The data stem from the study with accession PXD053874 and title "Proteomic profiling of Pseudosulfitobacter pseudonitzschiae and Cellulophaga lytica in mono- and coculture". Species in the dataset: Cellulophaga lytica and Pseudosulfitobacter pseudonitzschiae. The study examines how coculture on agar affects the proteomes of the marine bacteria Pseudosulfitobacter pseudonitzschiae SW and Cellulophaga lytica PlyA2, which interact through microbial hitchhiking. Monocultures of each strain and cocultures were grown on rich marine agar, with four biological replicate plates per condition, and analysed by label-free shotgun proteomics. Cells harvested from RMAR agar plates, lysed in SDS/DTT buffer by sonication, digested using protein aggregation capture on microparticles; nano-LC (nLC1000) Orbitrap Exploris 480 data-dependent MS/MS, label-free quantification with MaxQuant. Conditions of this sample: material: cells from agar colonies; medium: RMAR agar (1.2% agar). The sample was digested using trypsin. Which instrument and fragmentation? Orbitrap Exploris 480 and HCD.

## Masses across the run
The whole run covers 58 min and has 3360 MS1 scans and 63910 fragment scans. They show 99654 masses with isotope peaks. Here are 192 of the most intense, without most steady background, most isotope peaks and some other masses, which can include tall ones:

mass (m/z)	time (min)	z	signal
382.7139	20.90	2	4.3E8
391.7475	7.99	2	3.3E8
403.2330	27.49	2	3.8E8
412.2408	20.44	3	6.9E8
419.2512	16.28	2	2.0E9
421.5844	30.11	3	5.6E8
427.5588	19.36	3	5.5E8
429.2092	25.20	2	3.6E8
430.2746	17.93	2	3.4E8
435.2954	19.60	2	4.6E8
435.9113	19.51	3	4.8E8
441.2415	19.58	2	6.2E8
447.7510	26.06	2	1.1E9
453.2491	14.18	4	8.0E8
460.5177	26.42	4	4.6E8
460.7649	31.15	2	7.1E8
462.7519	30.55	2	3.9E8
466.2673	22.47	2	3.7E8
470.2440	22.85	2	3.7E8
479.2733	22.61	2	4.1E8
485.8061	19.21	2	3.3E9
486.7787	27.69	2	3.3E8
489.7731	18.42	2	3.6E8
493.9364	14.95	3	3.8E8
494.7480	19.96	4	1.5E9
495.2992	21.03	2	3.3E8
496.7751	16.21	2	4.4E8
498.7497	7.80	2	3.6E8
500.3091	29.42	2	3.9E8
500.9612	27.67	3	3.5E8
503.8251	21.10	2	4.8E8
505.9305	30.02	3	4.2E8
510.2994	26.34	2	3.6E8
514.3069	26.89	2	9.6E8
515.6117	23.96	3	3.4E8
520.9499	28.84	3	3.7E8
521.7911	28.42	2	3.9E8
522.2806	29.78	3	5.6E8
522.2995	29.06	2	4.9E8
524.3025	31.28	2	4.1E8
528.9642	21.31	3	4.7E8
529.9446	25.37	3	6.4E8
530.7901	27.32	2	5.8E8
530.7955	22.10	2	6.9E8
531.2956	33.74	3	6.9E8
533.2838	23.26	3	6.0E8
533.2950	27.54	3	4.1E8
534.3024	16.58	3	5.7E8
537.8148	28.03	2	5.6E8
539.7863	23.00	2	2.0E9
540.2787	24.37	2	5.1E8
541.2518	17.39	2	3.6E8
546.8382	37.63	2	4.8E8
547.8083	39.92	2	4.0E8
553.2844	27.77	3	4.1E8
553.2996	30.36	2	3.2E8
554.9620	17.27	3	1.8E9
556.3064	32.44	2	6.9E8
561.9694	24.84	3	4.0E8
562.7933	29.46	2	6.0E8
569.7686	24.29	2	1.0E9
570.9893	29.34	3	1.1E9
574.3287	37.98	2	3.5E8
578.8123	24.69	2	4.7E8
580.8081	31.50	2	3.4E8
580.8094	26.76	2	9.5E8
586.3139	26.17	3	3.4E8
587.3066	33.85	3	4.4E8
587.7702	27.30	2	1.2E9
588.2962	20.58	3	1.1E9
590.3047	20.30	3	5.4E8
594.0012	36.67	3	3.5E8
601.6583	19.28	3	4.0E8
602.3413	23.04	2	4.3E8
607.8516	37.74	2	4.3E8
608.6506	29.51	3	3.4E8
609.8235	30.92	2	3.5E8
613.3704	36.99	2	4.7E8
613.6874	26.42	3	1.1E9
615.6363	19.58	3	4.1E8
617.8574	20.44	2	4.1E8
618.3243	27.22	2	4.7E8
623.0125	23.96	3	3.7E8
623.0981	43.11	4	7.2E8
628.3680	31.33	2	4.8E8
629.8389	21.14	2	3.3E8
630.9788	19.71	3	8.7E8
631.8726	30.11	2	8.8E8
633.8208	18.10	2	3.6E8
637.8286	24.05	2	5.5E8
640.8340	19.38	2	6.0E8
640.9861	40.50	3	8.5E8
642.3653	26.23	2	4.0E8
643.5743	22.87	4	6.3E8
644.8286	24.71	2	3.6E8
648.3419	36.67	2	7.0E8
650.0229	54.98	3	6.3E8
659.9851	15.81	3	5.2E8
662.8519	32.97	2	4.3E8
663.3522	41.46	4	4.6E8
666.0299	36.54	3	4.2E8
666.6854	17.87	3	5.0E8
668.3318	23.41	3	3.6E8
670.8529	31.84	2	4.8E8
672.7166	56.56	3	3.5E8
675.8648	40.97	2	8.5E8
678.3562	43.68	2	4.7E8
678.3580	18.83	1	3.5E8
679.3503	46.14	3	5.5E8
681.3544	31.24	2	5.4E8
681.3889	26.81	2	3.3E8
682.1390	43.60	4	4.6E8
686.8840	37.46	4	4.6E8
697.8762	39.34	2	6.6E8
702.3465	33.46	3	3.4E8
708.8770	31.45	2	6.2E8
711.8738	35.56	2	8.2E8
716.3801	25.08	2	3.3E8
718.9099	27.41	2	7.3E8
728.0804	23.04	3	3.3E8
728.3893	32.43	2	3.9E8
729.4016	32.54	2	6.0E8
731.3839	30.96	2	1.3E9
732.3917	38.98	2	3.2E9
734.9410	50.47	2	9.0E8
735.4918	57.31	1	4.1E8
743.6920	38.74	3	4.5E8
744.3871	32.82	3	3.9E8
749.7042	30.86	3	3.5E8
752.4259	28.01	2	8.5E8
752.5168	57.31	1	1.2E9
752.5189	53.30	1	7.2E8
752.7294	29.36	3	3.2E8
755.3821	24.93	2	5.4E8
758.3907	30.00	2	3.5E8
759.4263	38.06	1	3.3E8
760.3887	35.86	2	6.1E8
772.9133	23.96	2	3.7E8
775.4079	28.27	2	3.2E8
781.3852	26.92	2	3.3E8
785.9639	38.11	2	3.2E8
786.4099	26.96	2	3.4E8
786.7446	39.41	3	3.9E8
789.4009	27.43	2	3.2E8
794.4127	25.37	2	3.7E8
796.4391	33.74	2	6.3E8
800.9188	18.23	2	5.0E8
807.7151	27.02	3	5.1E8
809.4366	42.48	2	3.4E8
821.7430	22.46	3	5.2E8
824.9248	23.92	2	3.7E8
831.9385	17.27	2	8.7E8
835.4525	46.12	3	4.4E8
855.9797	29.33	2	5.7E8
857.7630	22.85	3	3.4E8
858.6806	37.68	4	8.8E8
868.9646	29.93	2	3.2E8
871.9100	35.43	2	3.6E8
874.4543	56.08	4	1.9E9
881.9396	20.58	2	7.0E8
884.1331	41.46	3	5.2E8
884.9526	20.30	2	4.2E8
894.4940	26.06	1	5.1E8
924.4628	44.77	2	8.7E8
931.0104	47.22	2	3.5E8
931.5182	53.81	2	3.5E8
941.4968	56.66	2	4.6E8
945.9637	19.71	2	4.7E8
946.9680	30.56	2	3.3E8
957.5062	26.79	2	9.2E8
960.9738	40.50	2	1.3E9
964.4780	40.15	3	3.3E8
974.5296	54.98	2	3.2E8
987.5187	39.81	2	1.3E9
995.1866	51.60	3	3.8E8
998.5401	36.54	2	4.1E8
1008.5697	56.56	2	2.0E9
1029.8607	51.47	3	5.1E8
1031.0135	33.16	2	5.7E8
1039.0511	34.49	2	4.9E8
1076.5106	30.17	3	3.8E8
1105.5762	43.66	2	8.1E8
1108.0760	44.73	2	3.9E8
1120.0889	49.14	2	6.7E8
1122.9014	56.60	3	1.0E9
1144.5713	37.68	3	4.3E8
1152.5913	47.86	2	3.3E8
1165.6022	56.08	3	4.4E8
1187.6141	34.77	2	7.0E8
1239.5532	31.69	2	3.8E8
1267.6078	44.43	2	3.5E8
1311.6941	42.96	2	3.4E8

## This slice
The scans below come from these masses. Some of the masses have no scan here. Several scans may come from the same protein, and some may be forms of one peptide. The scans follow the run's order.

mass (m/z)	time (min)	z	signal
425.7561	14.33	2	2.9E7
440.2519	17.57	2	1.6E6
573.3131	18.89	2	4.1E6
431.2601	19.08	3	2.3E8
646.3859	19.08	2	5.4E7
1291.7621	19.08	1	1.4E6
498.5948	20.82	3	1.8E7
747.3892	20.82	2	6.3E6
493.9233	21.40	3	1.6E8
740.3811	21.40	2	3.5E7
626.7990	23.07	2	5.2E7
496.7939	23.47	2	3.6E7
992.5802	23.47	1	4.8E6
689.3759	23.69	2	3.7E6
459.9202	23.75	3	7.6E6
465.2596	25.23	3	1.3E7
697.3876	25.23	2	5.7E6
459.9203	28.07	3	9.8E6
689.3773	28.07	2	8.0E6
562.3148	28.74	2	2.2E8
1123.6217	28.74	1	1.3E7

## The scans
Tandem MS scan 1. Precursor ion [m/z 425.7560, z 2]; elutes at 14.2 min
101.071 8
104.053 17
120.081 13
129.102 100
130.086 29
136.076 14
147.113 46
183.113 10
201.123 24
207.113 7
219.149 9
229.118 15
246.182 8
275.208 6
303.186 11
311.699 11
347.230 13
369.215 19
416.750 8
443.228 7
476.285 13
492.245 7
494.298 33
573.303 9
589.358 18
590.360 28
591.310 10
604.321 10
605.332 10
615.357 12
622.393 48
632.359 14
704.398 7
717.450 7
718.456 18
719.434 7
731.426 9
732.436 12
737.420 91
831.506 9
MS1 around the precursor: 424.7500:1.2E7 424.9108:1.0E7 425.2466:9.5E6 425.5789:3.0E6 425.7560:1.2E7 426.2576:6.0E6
What it could be: {"LDKFTVK": "high"}
Ions assigned: {"120.08": "imm F", "129.10": "y1-H2O", "130.09": "y1-NH3", "147.11": "y1", "201.12": "a2", "229.12": "b2", "246.18": "y2", "303.19": "y5-NH3^2", "311.70": "y5^2", "347.23": "y3", "369.22": "y6^2", "416.75": "precursor-H2O^2", "476.29": "y4-H2O", "492.25": "DKFT internal", "494.30": "y4", "605.33": "b5", "622.39": "y5", "704.40": "b6", "737.42": "y6"}

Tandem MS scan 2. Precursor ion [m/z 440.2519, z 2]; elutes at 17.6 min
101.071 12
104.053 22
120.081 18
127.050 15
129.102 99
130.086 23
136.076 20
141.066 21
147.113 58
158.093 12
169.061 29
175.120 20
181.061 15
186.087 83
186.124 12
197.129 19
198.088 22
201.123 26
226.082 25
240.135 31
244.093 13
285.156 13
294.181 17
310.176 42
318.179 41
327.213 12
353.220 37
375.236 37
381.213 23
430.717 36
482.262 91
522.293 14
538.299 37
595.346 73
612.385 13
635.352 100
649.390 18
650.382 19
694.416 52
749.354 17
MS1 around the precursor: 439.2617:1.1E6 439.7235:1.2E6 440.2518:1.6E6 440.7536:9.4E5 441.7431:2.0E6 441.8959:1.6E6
What it could be: {"ANVITAYK": "high"}
Ions assigned: {"129.10": "y1-H2O", "130.09": "y1-NH3", "136.08": "imm Y", "147.11": "y1", "158.09": "a2", "169.06": "b2-NH3", "186.09": "b2", "285.16": "b3", "310.18": "y2", "381.21": "y3", "482.26": "y4", "595.35": "y5", "694.42": "y6"}

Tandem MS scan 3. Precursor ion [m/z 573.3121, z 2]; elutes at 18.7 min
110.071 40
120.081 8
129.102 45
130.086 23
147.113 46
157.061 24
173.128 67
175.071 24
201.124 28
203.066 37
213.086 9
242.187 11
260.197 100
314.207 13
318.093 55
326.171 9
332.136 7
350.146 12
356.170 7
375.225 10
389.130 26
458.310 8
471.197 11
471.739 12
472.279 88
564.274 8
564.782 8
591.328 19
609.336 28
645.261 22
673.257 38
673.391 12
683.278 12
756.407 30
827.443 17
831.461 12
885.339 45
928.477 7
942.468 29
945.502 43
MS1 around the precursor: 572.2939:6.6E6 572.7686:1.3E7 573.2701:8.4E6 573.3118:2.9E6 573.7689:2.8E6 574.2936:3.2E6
What it could be: {"TVNGTVGEALGK": "medium"}
Ions assigned: {"129.10": "y1-H2O", "130.09": "y1-NH3", "147.11": "y1", "173.13": "a2", "201.12": "b2", "673.39": "y7", "831.46": "y9", "928.48": "y10-NH3", "945.50": "y10"}

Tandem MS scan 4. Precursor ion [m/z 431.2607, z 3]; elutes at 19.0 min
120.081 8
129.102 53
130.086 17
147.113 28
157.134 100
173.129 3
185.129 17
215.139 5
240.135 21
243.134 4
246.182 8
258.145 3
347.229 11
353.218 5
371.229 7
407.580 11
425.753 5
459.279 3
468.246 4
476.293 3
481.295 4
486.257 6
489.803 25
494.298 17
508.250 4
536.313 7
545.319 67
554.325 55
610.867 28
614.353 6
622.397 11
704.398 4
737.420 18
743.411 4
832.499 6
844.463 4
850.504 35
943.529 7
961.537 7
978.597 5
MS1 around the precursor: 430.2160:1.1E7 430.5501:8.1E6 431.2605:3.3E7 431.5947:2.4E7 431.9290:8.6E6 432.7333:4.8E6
Against scan 1, the neutral mass is about 441.26 Da heavier. The peaks in common include that scan's y1, y2, y3, y4, y5 and y6.
What it could be: {"AIEKLDKFTVK": "high"}
Ions assigned: {"120.08": "imm F", "129.10": "y1-H2O", "130.09": "y1-NH3", "147.11": "y1", "157.13": "a2", "185.13": "b2", "215.14": "IE-CO internal", "240.14": "EK-H2O internal", "243.13": "IE internal", "246.18": "y2", "258.15": "EK internal", "347.23": "y3", "353.22": "IEK-H2O internal", "371.23": "IEK internal", "407.58": "y10^3", "425.75": "y7^2", "481.30": "y8-NH3^2", "486.26": "EKLD internal", "489.80": "y8^2", "494.30": "y4", "545.32": "y9-H2O^2", "554.33": "y9^2", "610.87": "y10^2", "622.40": "y5", "737.42": "y6", "832.50": "y7-H2O", "850.50": "y7", "978.60": "y8"}

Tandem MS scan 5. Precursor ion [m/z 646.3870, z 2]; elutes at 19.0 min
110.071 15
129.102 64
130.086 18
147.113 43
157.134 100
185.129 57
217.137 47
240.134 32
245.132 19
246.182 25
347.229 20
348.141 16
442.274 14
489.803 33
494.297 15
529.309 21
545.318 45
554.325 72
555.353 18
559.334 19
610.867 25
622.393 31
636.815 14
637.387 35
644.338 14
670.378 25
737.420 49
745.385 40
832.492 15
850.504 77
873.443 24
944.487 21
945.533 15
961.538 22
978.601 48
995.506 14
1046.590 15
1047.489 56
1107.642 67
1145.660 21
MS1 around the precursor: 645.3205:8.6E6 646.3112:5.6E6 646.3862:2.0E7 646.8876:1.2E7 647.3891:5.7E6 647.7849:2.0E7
Same neutral mass as scan 4, at another charge and at about the same time. Shared peaks include that scan's y4, y5, y6, y7, y8, y8^2, y9^2 and y10^2.
What it could be: {"AIEKLDKFTVK": "high"}
Ions assigned: {"129.10": "y1-H2O", "130.09": "y1-NH3", "147.11": "y1", "157.13": "a2", "185.13": "b2", "246.18": "y2", "347.23": "y3", "489.80": "y8^2", "494.30": "y4", "545.32": "y9-H2O^2", "554.33": "y9^2", "555.35": "b5", "610.87": "y10^2", "622.39": "y5", "670.38": "b6", "737.42": "y6", "832.49": "y7-H2O", "850.50": "y7", "945.53": "b8", "978.60": "y8", "1046.59": "b9", "1107.64": "y9", "1145.66": "b10"}

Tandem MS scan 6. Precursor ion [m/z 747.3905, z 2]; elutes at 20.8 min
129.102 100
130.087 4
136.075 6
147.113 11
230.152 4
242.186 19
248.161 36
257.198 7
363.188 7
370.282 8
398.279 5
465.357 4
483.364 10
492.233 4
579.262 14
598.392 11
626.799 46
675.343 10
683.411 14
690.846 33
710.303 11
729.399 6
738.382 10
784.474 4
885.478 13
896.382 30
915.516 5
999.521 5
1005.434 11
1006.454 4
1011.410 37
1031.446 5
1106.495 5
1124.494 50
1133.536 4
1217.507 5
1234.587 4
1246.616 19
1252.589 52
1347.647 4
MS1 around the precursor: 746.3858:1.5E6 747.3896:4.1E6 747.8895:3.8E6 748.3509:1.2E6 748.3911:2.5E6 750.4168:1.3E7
What it could be: {"IKKLDWMSEDTK": "high"}
Ions assigned: {"129.10": "y1-H2O", "130.09": "y1-NH3", "147.11": "y1", "230.15": "y2-H2O", "242.19": "b2", "248.16": "y2", "257.20": "KK internal", "363.19": "y3", "370.28": "b3", "465.36": "b4-H2O", "483.36": "b4", "492.23": "y4", "579.26": "y5", "598.39": "b5", "626.80": "y10^2", "690.85": "y11^2", "710.30": "y6", "738.38": "precursor-H2O^2", "784.47": "b6", "896.38": "y7", "915.52": "b7", "1011.41": "y8", "1124.49": "y9", "1234.59": "y10-H2O", "1246.62": "b10", "1252.59": "y10"}

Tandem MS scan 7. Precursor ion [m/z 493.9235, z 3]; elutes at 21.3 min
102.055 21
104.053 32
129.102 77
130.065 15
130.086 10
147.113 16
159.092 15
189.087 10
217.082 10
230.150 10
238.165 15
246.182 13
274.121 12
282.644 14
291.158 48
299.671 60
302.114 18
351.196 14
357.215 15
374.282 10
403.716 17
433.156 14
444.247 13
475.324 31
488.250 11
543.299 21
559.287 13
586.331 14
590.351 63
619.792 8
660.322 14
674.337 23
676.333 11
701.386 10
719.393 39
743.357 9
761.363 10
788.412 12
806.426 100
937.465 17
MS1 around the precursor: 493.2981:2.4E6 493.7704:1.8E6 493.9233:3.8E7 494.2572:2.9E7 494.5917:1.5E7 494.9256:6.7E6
What it could be: {"KLDWMSEDTKVK": "high"}
Ions assigned: {"102.06": "imm E", "104.05": "imm M", "129.10": "y1-H2O", "130.09": "y1-NH3", "147.11": "y1", "159.09": "imm W", "189.09": "SE-CO internal", "217.08": "SE internal", "230.15": "TK internal", "238.17": "y4^2", "246.18": "y2", "274.12": "DW-CO internal", "302.11": "DW internal", "351.20": "y6-H2O^2", "357.22": "b3", "374.28": "y3", "403.72": "y7^2", "433.16": "DWM internal", "444.25": "DTKV internal", "475.32": "y4", "488.25": "precursor-NH3^3", "543.30": "b4", "590.35": "y5", "619.79": "y10^2", "674.34": "b5", "676.33": "y11^2", "701.39": "y6-H2O", "719.39": "y6", "743.36": "b6-H2O", "761.36": "b6", "788.41": "y7-H2O", "806.43": "y7", "937.47": "y8"}

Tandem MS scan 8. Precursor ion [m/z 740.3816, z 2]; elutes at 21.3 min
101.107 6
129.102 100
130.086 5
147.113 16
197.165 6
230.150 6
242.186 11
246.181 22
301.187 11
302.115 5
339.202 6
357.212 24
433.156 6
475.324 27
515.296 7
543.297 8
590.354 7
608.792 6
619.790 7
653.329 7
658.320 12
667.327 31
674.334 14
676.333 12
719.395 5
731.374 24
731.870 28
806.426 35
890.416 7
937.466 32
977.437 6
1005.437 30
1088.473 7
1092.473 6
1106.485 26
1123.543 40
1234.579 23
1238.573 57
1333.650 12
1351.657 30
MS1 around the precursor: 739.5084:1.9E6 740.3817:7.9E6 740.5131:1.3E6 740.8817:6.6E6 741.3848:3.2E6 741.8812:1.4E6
Same neutral mass as scan 7, in a different charge state and at about the same time. Recurring here: that scan's y2, y4, y5, y6, y7, y8, y10^2 and y11^2.
What it could be: {"KLDWMSEDTKVK": "high"}
Ions assigned: {"101.11": "a1", "129.10": "y1-H2O", "130.09": "y1-NH3", "147.11": "y1", "230.15": "TK internal", "242.19": "b2", "246.18": "y2", "302.12": "DW internal", "339.20": "b3-H2O", "357.21": "b3", "433.16": "DWM internal", "475.32": "y4", "515.30": "a4", "543.30": "b4", "590.35": "y5", "608.79": "b10-H2O^2", "619.79": "y10^2", "658.32": "b11-H2O^2", "667.33": "b11^2", "674.33": "b5", "676.33": "y11^2", "719.40": "y6", "731.37": "precursor-H2O^2", "731.87": "precursor-NH3^2", "806.43": "y7", "890.42": "b7", "937.47": "y8", "977.44": "a8", "1005.44": "b8", "1088.47": "b9-H2O", "1106.49": "b9", "1123.54": "y9", "1234.58": "b10", "1238.57": "y10", "1333.65": "b11", "1351.66": "y11"}

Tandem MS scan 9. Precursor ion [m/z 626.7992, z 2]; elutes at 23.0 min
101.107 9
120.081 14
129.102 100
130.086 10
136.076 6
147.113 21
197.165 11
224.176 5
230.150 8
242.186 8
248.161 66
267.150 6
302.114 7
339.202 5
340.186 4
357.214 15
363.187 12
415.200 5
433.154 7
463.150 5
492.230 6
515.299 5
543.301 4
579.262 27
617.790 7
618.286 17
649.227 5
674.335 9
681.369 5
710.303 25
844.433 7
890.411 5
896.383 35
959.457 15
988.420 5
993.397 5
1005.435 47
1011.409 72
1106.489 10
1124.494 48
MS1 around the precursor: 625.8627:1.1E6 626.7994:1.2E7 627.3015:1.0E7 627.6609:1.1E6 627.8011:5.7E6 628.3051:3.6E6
Compared with scan 8, this peptide measures about 227.16 Da lighter. Shared peaks include scan 8's b2, b3, b5, b7, b8, b9 and y1. Shifted by that mass: scan 8's y4 to 248.16 (y2 here), y5 to 363.19 (y3 here), y6 to 492.23 (y4 here), y7 to 579.26 (y5 here), y8 to 710.30 (y6 here).
What it could be: {"KLDWMSEDTK": "high"}
Ions assigned: {"101.11": "a1", "129.10": "y1-H2O", "130.09": "y1-NH3", "147.11": "y1", "224.18": "b2-H2O", "230.15": "y2-H2O", "242.19": "b2", "248.16": "y2", "302.11": "DW internal", "339.20": "b3-H2O", "340.19": "b3-NH3", "357.21": "b3", "363.19": "y3", "415.20": "LDW internal", "433.15": "DWM internal", "463.15": "MSED internal", "492.23": "y4", "579.26": "y5", "617.79": "precursor-H2O^2", "618.29": "precursor-NH3^2", "674.34": "b5", "710.30": "y6", "890.41": "b7", "896.38": "y7", "993.40": "y8-H2O", "1005.44": "b8", "1011.41": "y8", "1106.49": "b9", "1124.49": "y9"}

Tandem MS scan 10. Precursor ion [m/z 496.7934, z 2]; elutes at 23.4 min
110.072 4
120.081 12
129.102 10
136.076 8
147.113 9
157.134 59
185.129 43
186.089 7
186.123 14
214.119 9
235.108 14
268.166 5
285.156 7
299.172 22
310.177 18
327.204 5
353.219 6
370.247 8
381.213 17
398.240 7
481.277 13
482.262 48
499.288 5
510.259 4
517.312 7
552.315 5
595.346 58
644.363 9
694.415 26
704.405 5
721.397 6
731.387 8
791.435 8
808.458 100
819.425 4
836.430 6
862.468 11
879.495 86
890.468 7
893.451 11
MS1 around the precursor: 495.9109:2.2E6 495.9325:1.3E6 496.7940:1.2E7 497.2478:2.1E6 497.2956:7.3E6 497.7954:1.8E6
Against scan 2, this peptide measures about 113.08 Da heavier. Recurring here: that scan's y1, y2, y3, y4, y5 and y6. Shifted by that mass: that scan's b2 to 299.17 (b3 here), b3 to 398.24 (b4 here).
What it could be: {"IANVITAYK": "high"}
Ions assigned: {"129.10": "y1-H2O", "136.08": "imm Y", "147.11": "y1", "157.13": "a2", "185.13": "b2", "186.09": "AN internal", "186.12": "NV-CO internal", "214.12": "NV internal", "235.11": "AY internal", "285.16": "ANV internal", "299.17": "b3", "310.18": "y2", "327.20": "NVI internal", "370.25": "a4", "381.21": "y3", "398.24": "b4", "482.26": "y4", "595.35": "y5", "694.42": "y6", "791.44": "y7-NH3", "808.46": "y7", "862.47": "y8-NH3", "879.50": "y8"}

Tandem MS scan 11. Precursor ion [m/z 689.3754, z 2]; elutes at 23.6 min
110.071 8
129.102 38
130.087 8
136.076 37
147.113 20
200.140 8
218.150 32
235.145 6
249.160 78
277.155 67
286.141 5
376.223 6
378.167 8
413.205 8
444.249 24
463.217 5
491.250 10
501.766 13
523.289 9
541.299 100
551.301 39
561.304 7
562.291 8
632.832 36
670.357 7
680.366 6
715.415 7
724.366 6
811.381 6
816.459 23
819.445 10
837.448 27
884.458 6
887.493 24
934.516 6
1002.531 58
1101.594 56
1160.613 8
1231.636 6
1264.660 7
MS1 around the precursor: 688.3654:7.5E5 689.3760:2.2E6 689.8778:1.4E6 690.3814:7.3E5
What it could be: {"LYVDAKFPPEAK": "high"}
Ions assigned: {"129.10": "y1-H2O", "130.09": "y1-NH3", "136.08": "imm Y", "147.11": "y1", "200.14": "y2-H2O", "218.15": "y2", "249.16": "a2", "277.16": "b2", "286.14": "VDA internal", "376.22": "b3", "378.17": "YVD internal", "444.25": "y4", "491.25": "b4", "501.77": "y9^2", "523.29": "y5-H2O", "541.30": "y5", "551.30": "y10^2", "562.29": "b5", "632.83": "y11^2", "670.36": "y6-H2O", "680.37": "precursor-H2O^2", "816.46": "y7", "819.45": "b7-H2O", "837.45": "b7", "887.49": "y8", "1002.53": "y9", "1101.59": "y10", "1231.64": "b11", "1264.66": "y11"}

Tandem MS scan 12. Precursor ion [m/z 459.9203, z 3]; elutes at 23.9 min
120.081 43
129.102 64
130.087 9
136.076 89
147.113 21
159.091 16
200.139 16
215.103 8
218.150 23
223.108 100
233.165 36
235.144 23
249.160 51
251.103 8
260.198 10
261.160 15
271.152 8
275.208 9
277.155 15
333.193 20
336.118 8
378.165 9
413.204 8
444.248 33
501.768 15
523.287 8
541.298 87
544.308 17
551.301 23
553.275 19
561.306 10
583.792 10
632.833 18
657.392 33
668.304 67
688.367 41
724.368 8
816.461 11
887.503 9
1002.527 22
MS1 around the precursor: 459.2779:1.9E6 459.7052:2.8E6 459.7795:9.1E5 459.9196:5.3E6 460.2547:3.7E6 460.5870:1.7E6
The same neutral mass as scan 11, at another charge and at about the same time. Recurring here: scan 11's y4, y5, y7, y8, y9, y9^2, y10^2 and y11^2.
What it could be: {"LYVDAKFPPEAK": "high"}
Ions assigned: {"120.08": "imm F", "129.10": "y1-H2O", "130.09": "y1-NH3", "136.08": "imm Y", "147.11": "y1", "200.14": "y2-H2O", "215.10": "VD internal", "218.15": "y2", "249.16": "a2", "271.15": "y5^2", "277.16": "b2", "378.17": "YVD internal", "444.25": "y4", "501.77": "y9^2", "523.29": "y5-H2O", "541.30": "y5", "551.30": "y10^2", "632.83": "y11^2", "688.37": "y6", "816.46": "y7", "887.50": "y8", "1002.53": "y9"}

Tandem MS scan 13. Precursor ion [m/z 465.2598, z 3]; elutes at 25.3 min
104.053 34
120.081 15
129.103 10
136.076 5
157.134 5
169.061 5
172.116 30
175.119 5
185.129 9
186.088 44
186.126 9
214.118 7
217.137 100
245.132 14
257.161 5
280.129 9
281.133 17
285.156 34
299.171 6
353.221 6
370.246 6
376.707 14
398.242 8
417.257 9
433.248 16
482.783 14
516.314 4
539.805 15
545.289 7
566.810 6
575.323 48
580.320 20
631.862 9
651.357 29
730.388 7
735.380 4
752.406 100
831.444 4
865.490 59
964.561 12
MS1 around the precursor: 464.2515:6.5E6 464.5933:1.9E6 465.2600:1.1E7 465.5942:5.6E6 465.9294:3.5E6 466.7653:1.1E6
What it could be: {"MIANVITAYKNR": "high"}
Ions assigned: {"104.05": "imm M", "136.08": "imm Y", "157.13": "IA-CO internal", "175.12": "y1", "185.13": "IA internal", "186.09": "AN internal", "186.13": "NV-CO internal", "214.12": "NV internal", "217.14": "a2", "245.13": "b2", "285.16": "ANV internal", "299.17": "IAN internal", "376.71": "y6^2", "398.24": "IANV internal", "417.26": "y3", "433.25": "y7^2", "482.78": "y8^2", "539.81": "y9^2", "566.81": "y10-NH3^2", "575.32": "y10^2", "580.32": "y4", "631.86": "y11^2", "651.36": "y5", "735.38": "y6-NH3", "752.41": "y6", "865.49": "y7", "964.56": "y8"}

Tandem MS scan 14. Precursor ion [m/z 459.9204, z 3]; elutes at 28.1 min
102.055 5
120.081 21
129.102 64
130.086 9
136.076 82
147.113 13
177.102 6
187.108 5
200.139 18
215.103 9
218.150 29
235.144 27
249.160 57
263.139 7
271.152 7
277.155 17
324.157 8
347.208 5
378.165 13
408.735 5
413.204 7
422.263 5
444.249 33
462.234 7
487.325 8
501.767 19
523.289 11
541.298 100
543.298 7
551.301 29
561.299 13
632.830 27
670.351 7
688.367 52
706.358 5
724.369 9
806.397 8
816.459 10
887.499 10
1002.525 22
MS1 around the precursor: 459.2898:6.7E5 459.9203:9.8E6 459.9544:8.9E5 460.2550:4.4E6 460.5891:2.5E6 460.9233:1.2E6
Same precursor as scan 12, but 4 min later. Shared peaks include scan 12's y5^2, y6, y7, y8, y9, y9^2, y10^2 and y11^2.
What it could be: {"LYVDAKFPPEAK": "high"}
Ions assigned: {"102.06": "imm E", "120.08": "imm F", "129.10": "y1-H2O", "130.09": "y1-NH3", "136.08": "imm Y", "147.11": "y1", "187.11": "VD-CO internal", "200.14": "y2-H2O", "215.10": "VD internal", "218.15": "y2", "235.14": "YV-CO internal", "249.16": "a2", "263.14": "YV internal", "271.15": "y5^2", "277.16": "b2", "324.16": "PPE internal", "347.21": "AKF internal", "378.17": "YVD internal", "408.74": "y7^2", "444.25": "y4", "462.23": "DAKF internal", "501.77": "y9^2", "523.29": "y5-H2O", "541.30": "y5", "551.30": "y10^2", "632.83": "y11^2", "670.35": "y6-H2O", "688.37": "y6", "816.46": "y7", "887.50": "y8", "1002.53": "y9"}

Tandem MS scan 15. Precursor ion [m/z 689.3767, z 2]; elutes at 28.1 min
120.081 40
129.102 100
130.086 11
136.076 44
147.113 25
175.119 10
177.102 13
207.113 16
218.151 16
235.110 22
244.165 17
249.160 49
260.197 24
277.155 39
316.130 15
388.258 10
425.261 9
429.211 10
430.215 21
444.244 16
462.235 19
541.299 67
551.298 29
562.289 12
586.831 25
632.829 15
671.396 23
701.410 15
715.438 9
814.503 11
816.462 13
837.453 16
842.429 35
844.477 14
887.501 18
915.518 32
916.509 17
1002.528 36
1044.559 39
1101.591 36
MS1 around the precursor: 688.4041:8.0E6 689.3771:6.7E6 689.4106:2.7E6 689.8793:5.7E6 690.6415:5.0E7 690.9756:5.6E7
Same neutral mass as scan 12, at another charge, but 4 min later. Recurring here: scan 12's y2, y4, y5, y7, y8, y9, y10^2 and y11^2.
What it could be: {"LYVDAKFPPEAK": "high"}
Ions assigned: {"120.08": "imm F", "129.10": "y1-H2O", "130.09": "y1-NH3", "136.08": "imm Y", "147.11": "y1", "218.15": "y2", "249.16": "a2", "277.16": "b2", "444.24": "y4", "462.24": "DAKF internal", "541.30": "y5", "551.30": "y10^2", "562.29": "b5", "632.83": "y11^2", "816.46": "y7", "837.45": "b7", "887.50": "y8", "1002.53": "y9", "1101.59": "y10"}

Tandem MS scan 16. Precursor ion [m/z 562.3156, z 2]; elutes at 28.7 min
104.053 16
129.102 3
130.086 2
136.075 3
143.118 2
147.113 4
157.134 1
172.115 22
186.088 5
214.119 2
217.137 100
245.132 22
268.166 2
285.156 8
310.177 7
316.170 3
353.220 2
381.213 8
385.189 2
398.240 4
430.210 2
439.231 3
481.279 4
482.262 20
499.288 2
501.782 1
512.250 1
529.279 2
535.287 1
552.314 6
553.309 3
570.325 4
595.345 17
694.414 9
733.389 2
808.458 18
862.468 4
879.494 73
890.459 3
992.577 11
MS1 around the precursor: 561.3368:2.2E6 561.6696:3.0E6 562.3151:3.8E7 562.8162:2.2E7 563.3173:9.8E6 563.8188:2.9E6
Compared with scan 10, this peptide measures about 131.04 Da heavier. Recurring here: that scan's y1, y2, y3, y4, y5, y6, y7 and y8. Moved by the same mass: scan 10's b2 to 316.17 (b3 here), b3 to 430.21 (b4 here), b4 to 529.28 (b5 here).
What it could be: {"MIANVITAYK": "high"}
Ions assigned: {"104.05": "imm M", "129.10": "y1-H2O", "130.09": "y1-NH3", "136.08": "imm Y", "147.11": "y1", "186.09": "AN internal", "214.12": "NV internal", "217.14": "a2", "245.13": "b2", "285.16": "ANV internal", "310.18": "y2", "316.17": "b3", "381.21": "y3", "398.24": "IANV internal", "430.21": "b4", "482.26": "y4", "512.25": "b5-NH3", "529.28": "b5", "553.31": "precursor-H2O^2", "595.35": "y5", "694.41": "y6", "808.46": "y7", "862.47": "y8-NH3", "879.49": "y8", "992.58": "y9"}

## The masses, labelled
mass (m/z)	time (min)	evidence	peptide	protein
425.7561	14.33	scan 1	LDKFTVK	Endothelin-converting enzyme 1 (F0RA58)
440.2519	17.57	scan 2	ANVITAYK	Endothelin-converting enzyme 1 (F0RA58)
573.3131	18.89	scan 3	TVNGTVGEALGK (uncertain)	Endothelin-converting enzyme 1 (F0RA58), if the peptide is right
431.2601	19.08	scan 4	AIEKLDKFTVK	Endothelin-converting enzyme 1 (F0RA58)
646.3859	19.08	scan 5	AIEKLDKFTVK	Endothelin-converting enzyme 1 (F0RA58)
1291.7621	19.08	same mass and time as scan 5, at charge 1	AIEKLDKFTVK	Endothelin-converting enzyme 1 (F0RA58)
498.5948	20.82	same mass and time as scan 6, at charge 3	IKKLDWMSEDTK	Endothelin-converting enzyme 1 (F0RA58)
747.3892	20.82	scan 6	IKKLDWMSEDTK	Endothelin-converting enzyme 1 (F0RA58)
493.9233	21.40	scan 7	KLDWMSEDTKVK	Endothelin-converting enzyme 1 (F0RA58)
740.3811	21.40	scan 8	KLDWMSEDTKVK	Endothelin-converting enzyme 1 (F0RA58)
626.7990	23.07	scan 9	KLDWMSEDTK	Endothelin-converting enzyme 1 (F0RA58)
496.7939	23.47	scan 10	IANVITAYK	Endothelin-converting enzyme 1 (F0RA58)
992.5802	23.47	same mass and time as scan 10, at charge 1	IANVITAYK	Endothelin-converting enzyme 1 (F0RA58)
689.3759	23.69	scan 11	LYVDAKFPPEAK	Endothelin-converting enzyme 1 (F0RA58)
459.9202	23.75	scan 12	LYVDAKFPPEAK	Endothelin-converting enzyme 1 (F0RA58)
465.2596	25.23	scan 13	MIANVITAYKNR	Endothelin-converting enzyme 1 (F0RA58)
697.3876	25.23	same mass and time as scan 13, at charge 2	MIANVITAYKNR	Endothelin-converting enzyme 1 (F0RA58)
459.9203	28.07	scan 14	LYVDAKFPPEAK	Endothelin-converting enzyme 1 (F0RA58)
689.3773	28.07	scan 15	LYVDAKFPPEAK	Endothelin-converting enzyme 1 (F0RA58)
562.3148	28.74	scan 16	MIANVITAYK	Endothelin-converting enzyme 1 (F0RA58)
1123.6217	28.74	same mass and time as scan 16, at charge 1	MIANVITAYK	Endothelin-converting enzyme 1 (F0RA58)

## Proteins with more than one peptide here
- Scans 1, 2, 4, 5, 6, 7, 8, 9, 10, 11, 12, 13, 14, 15 and 16: 10 peptides of Endothelin-converting enzyme 1 (Celly_1578, F0RA58). These scans cover residues 379-390 and 396-432 of its 694 residues. Scan 3 may belong here too.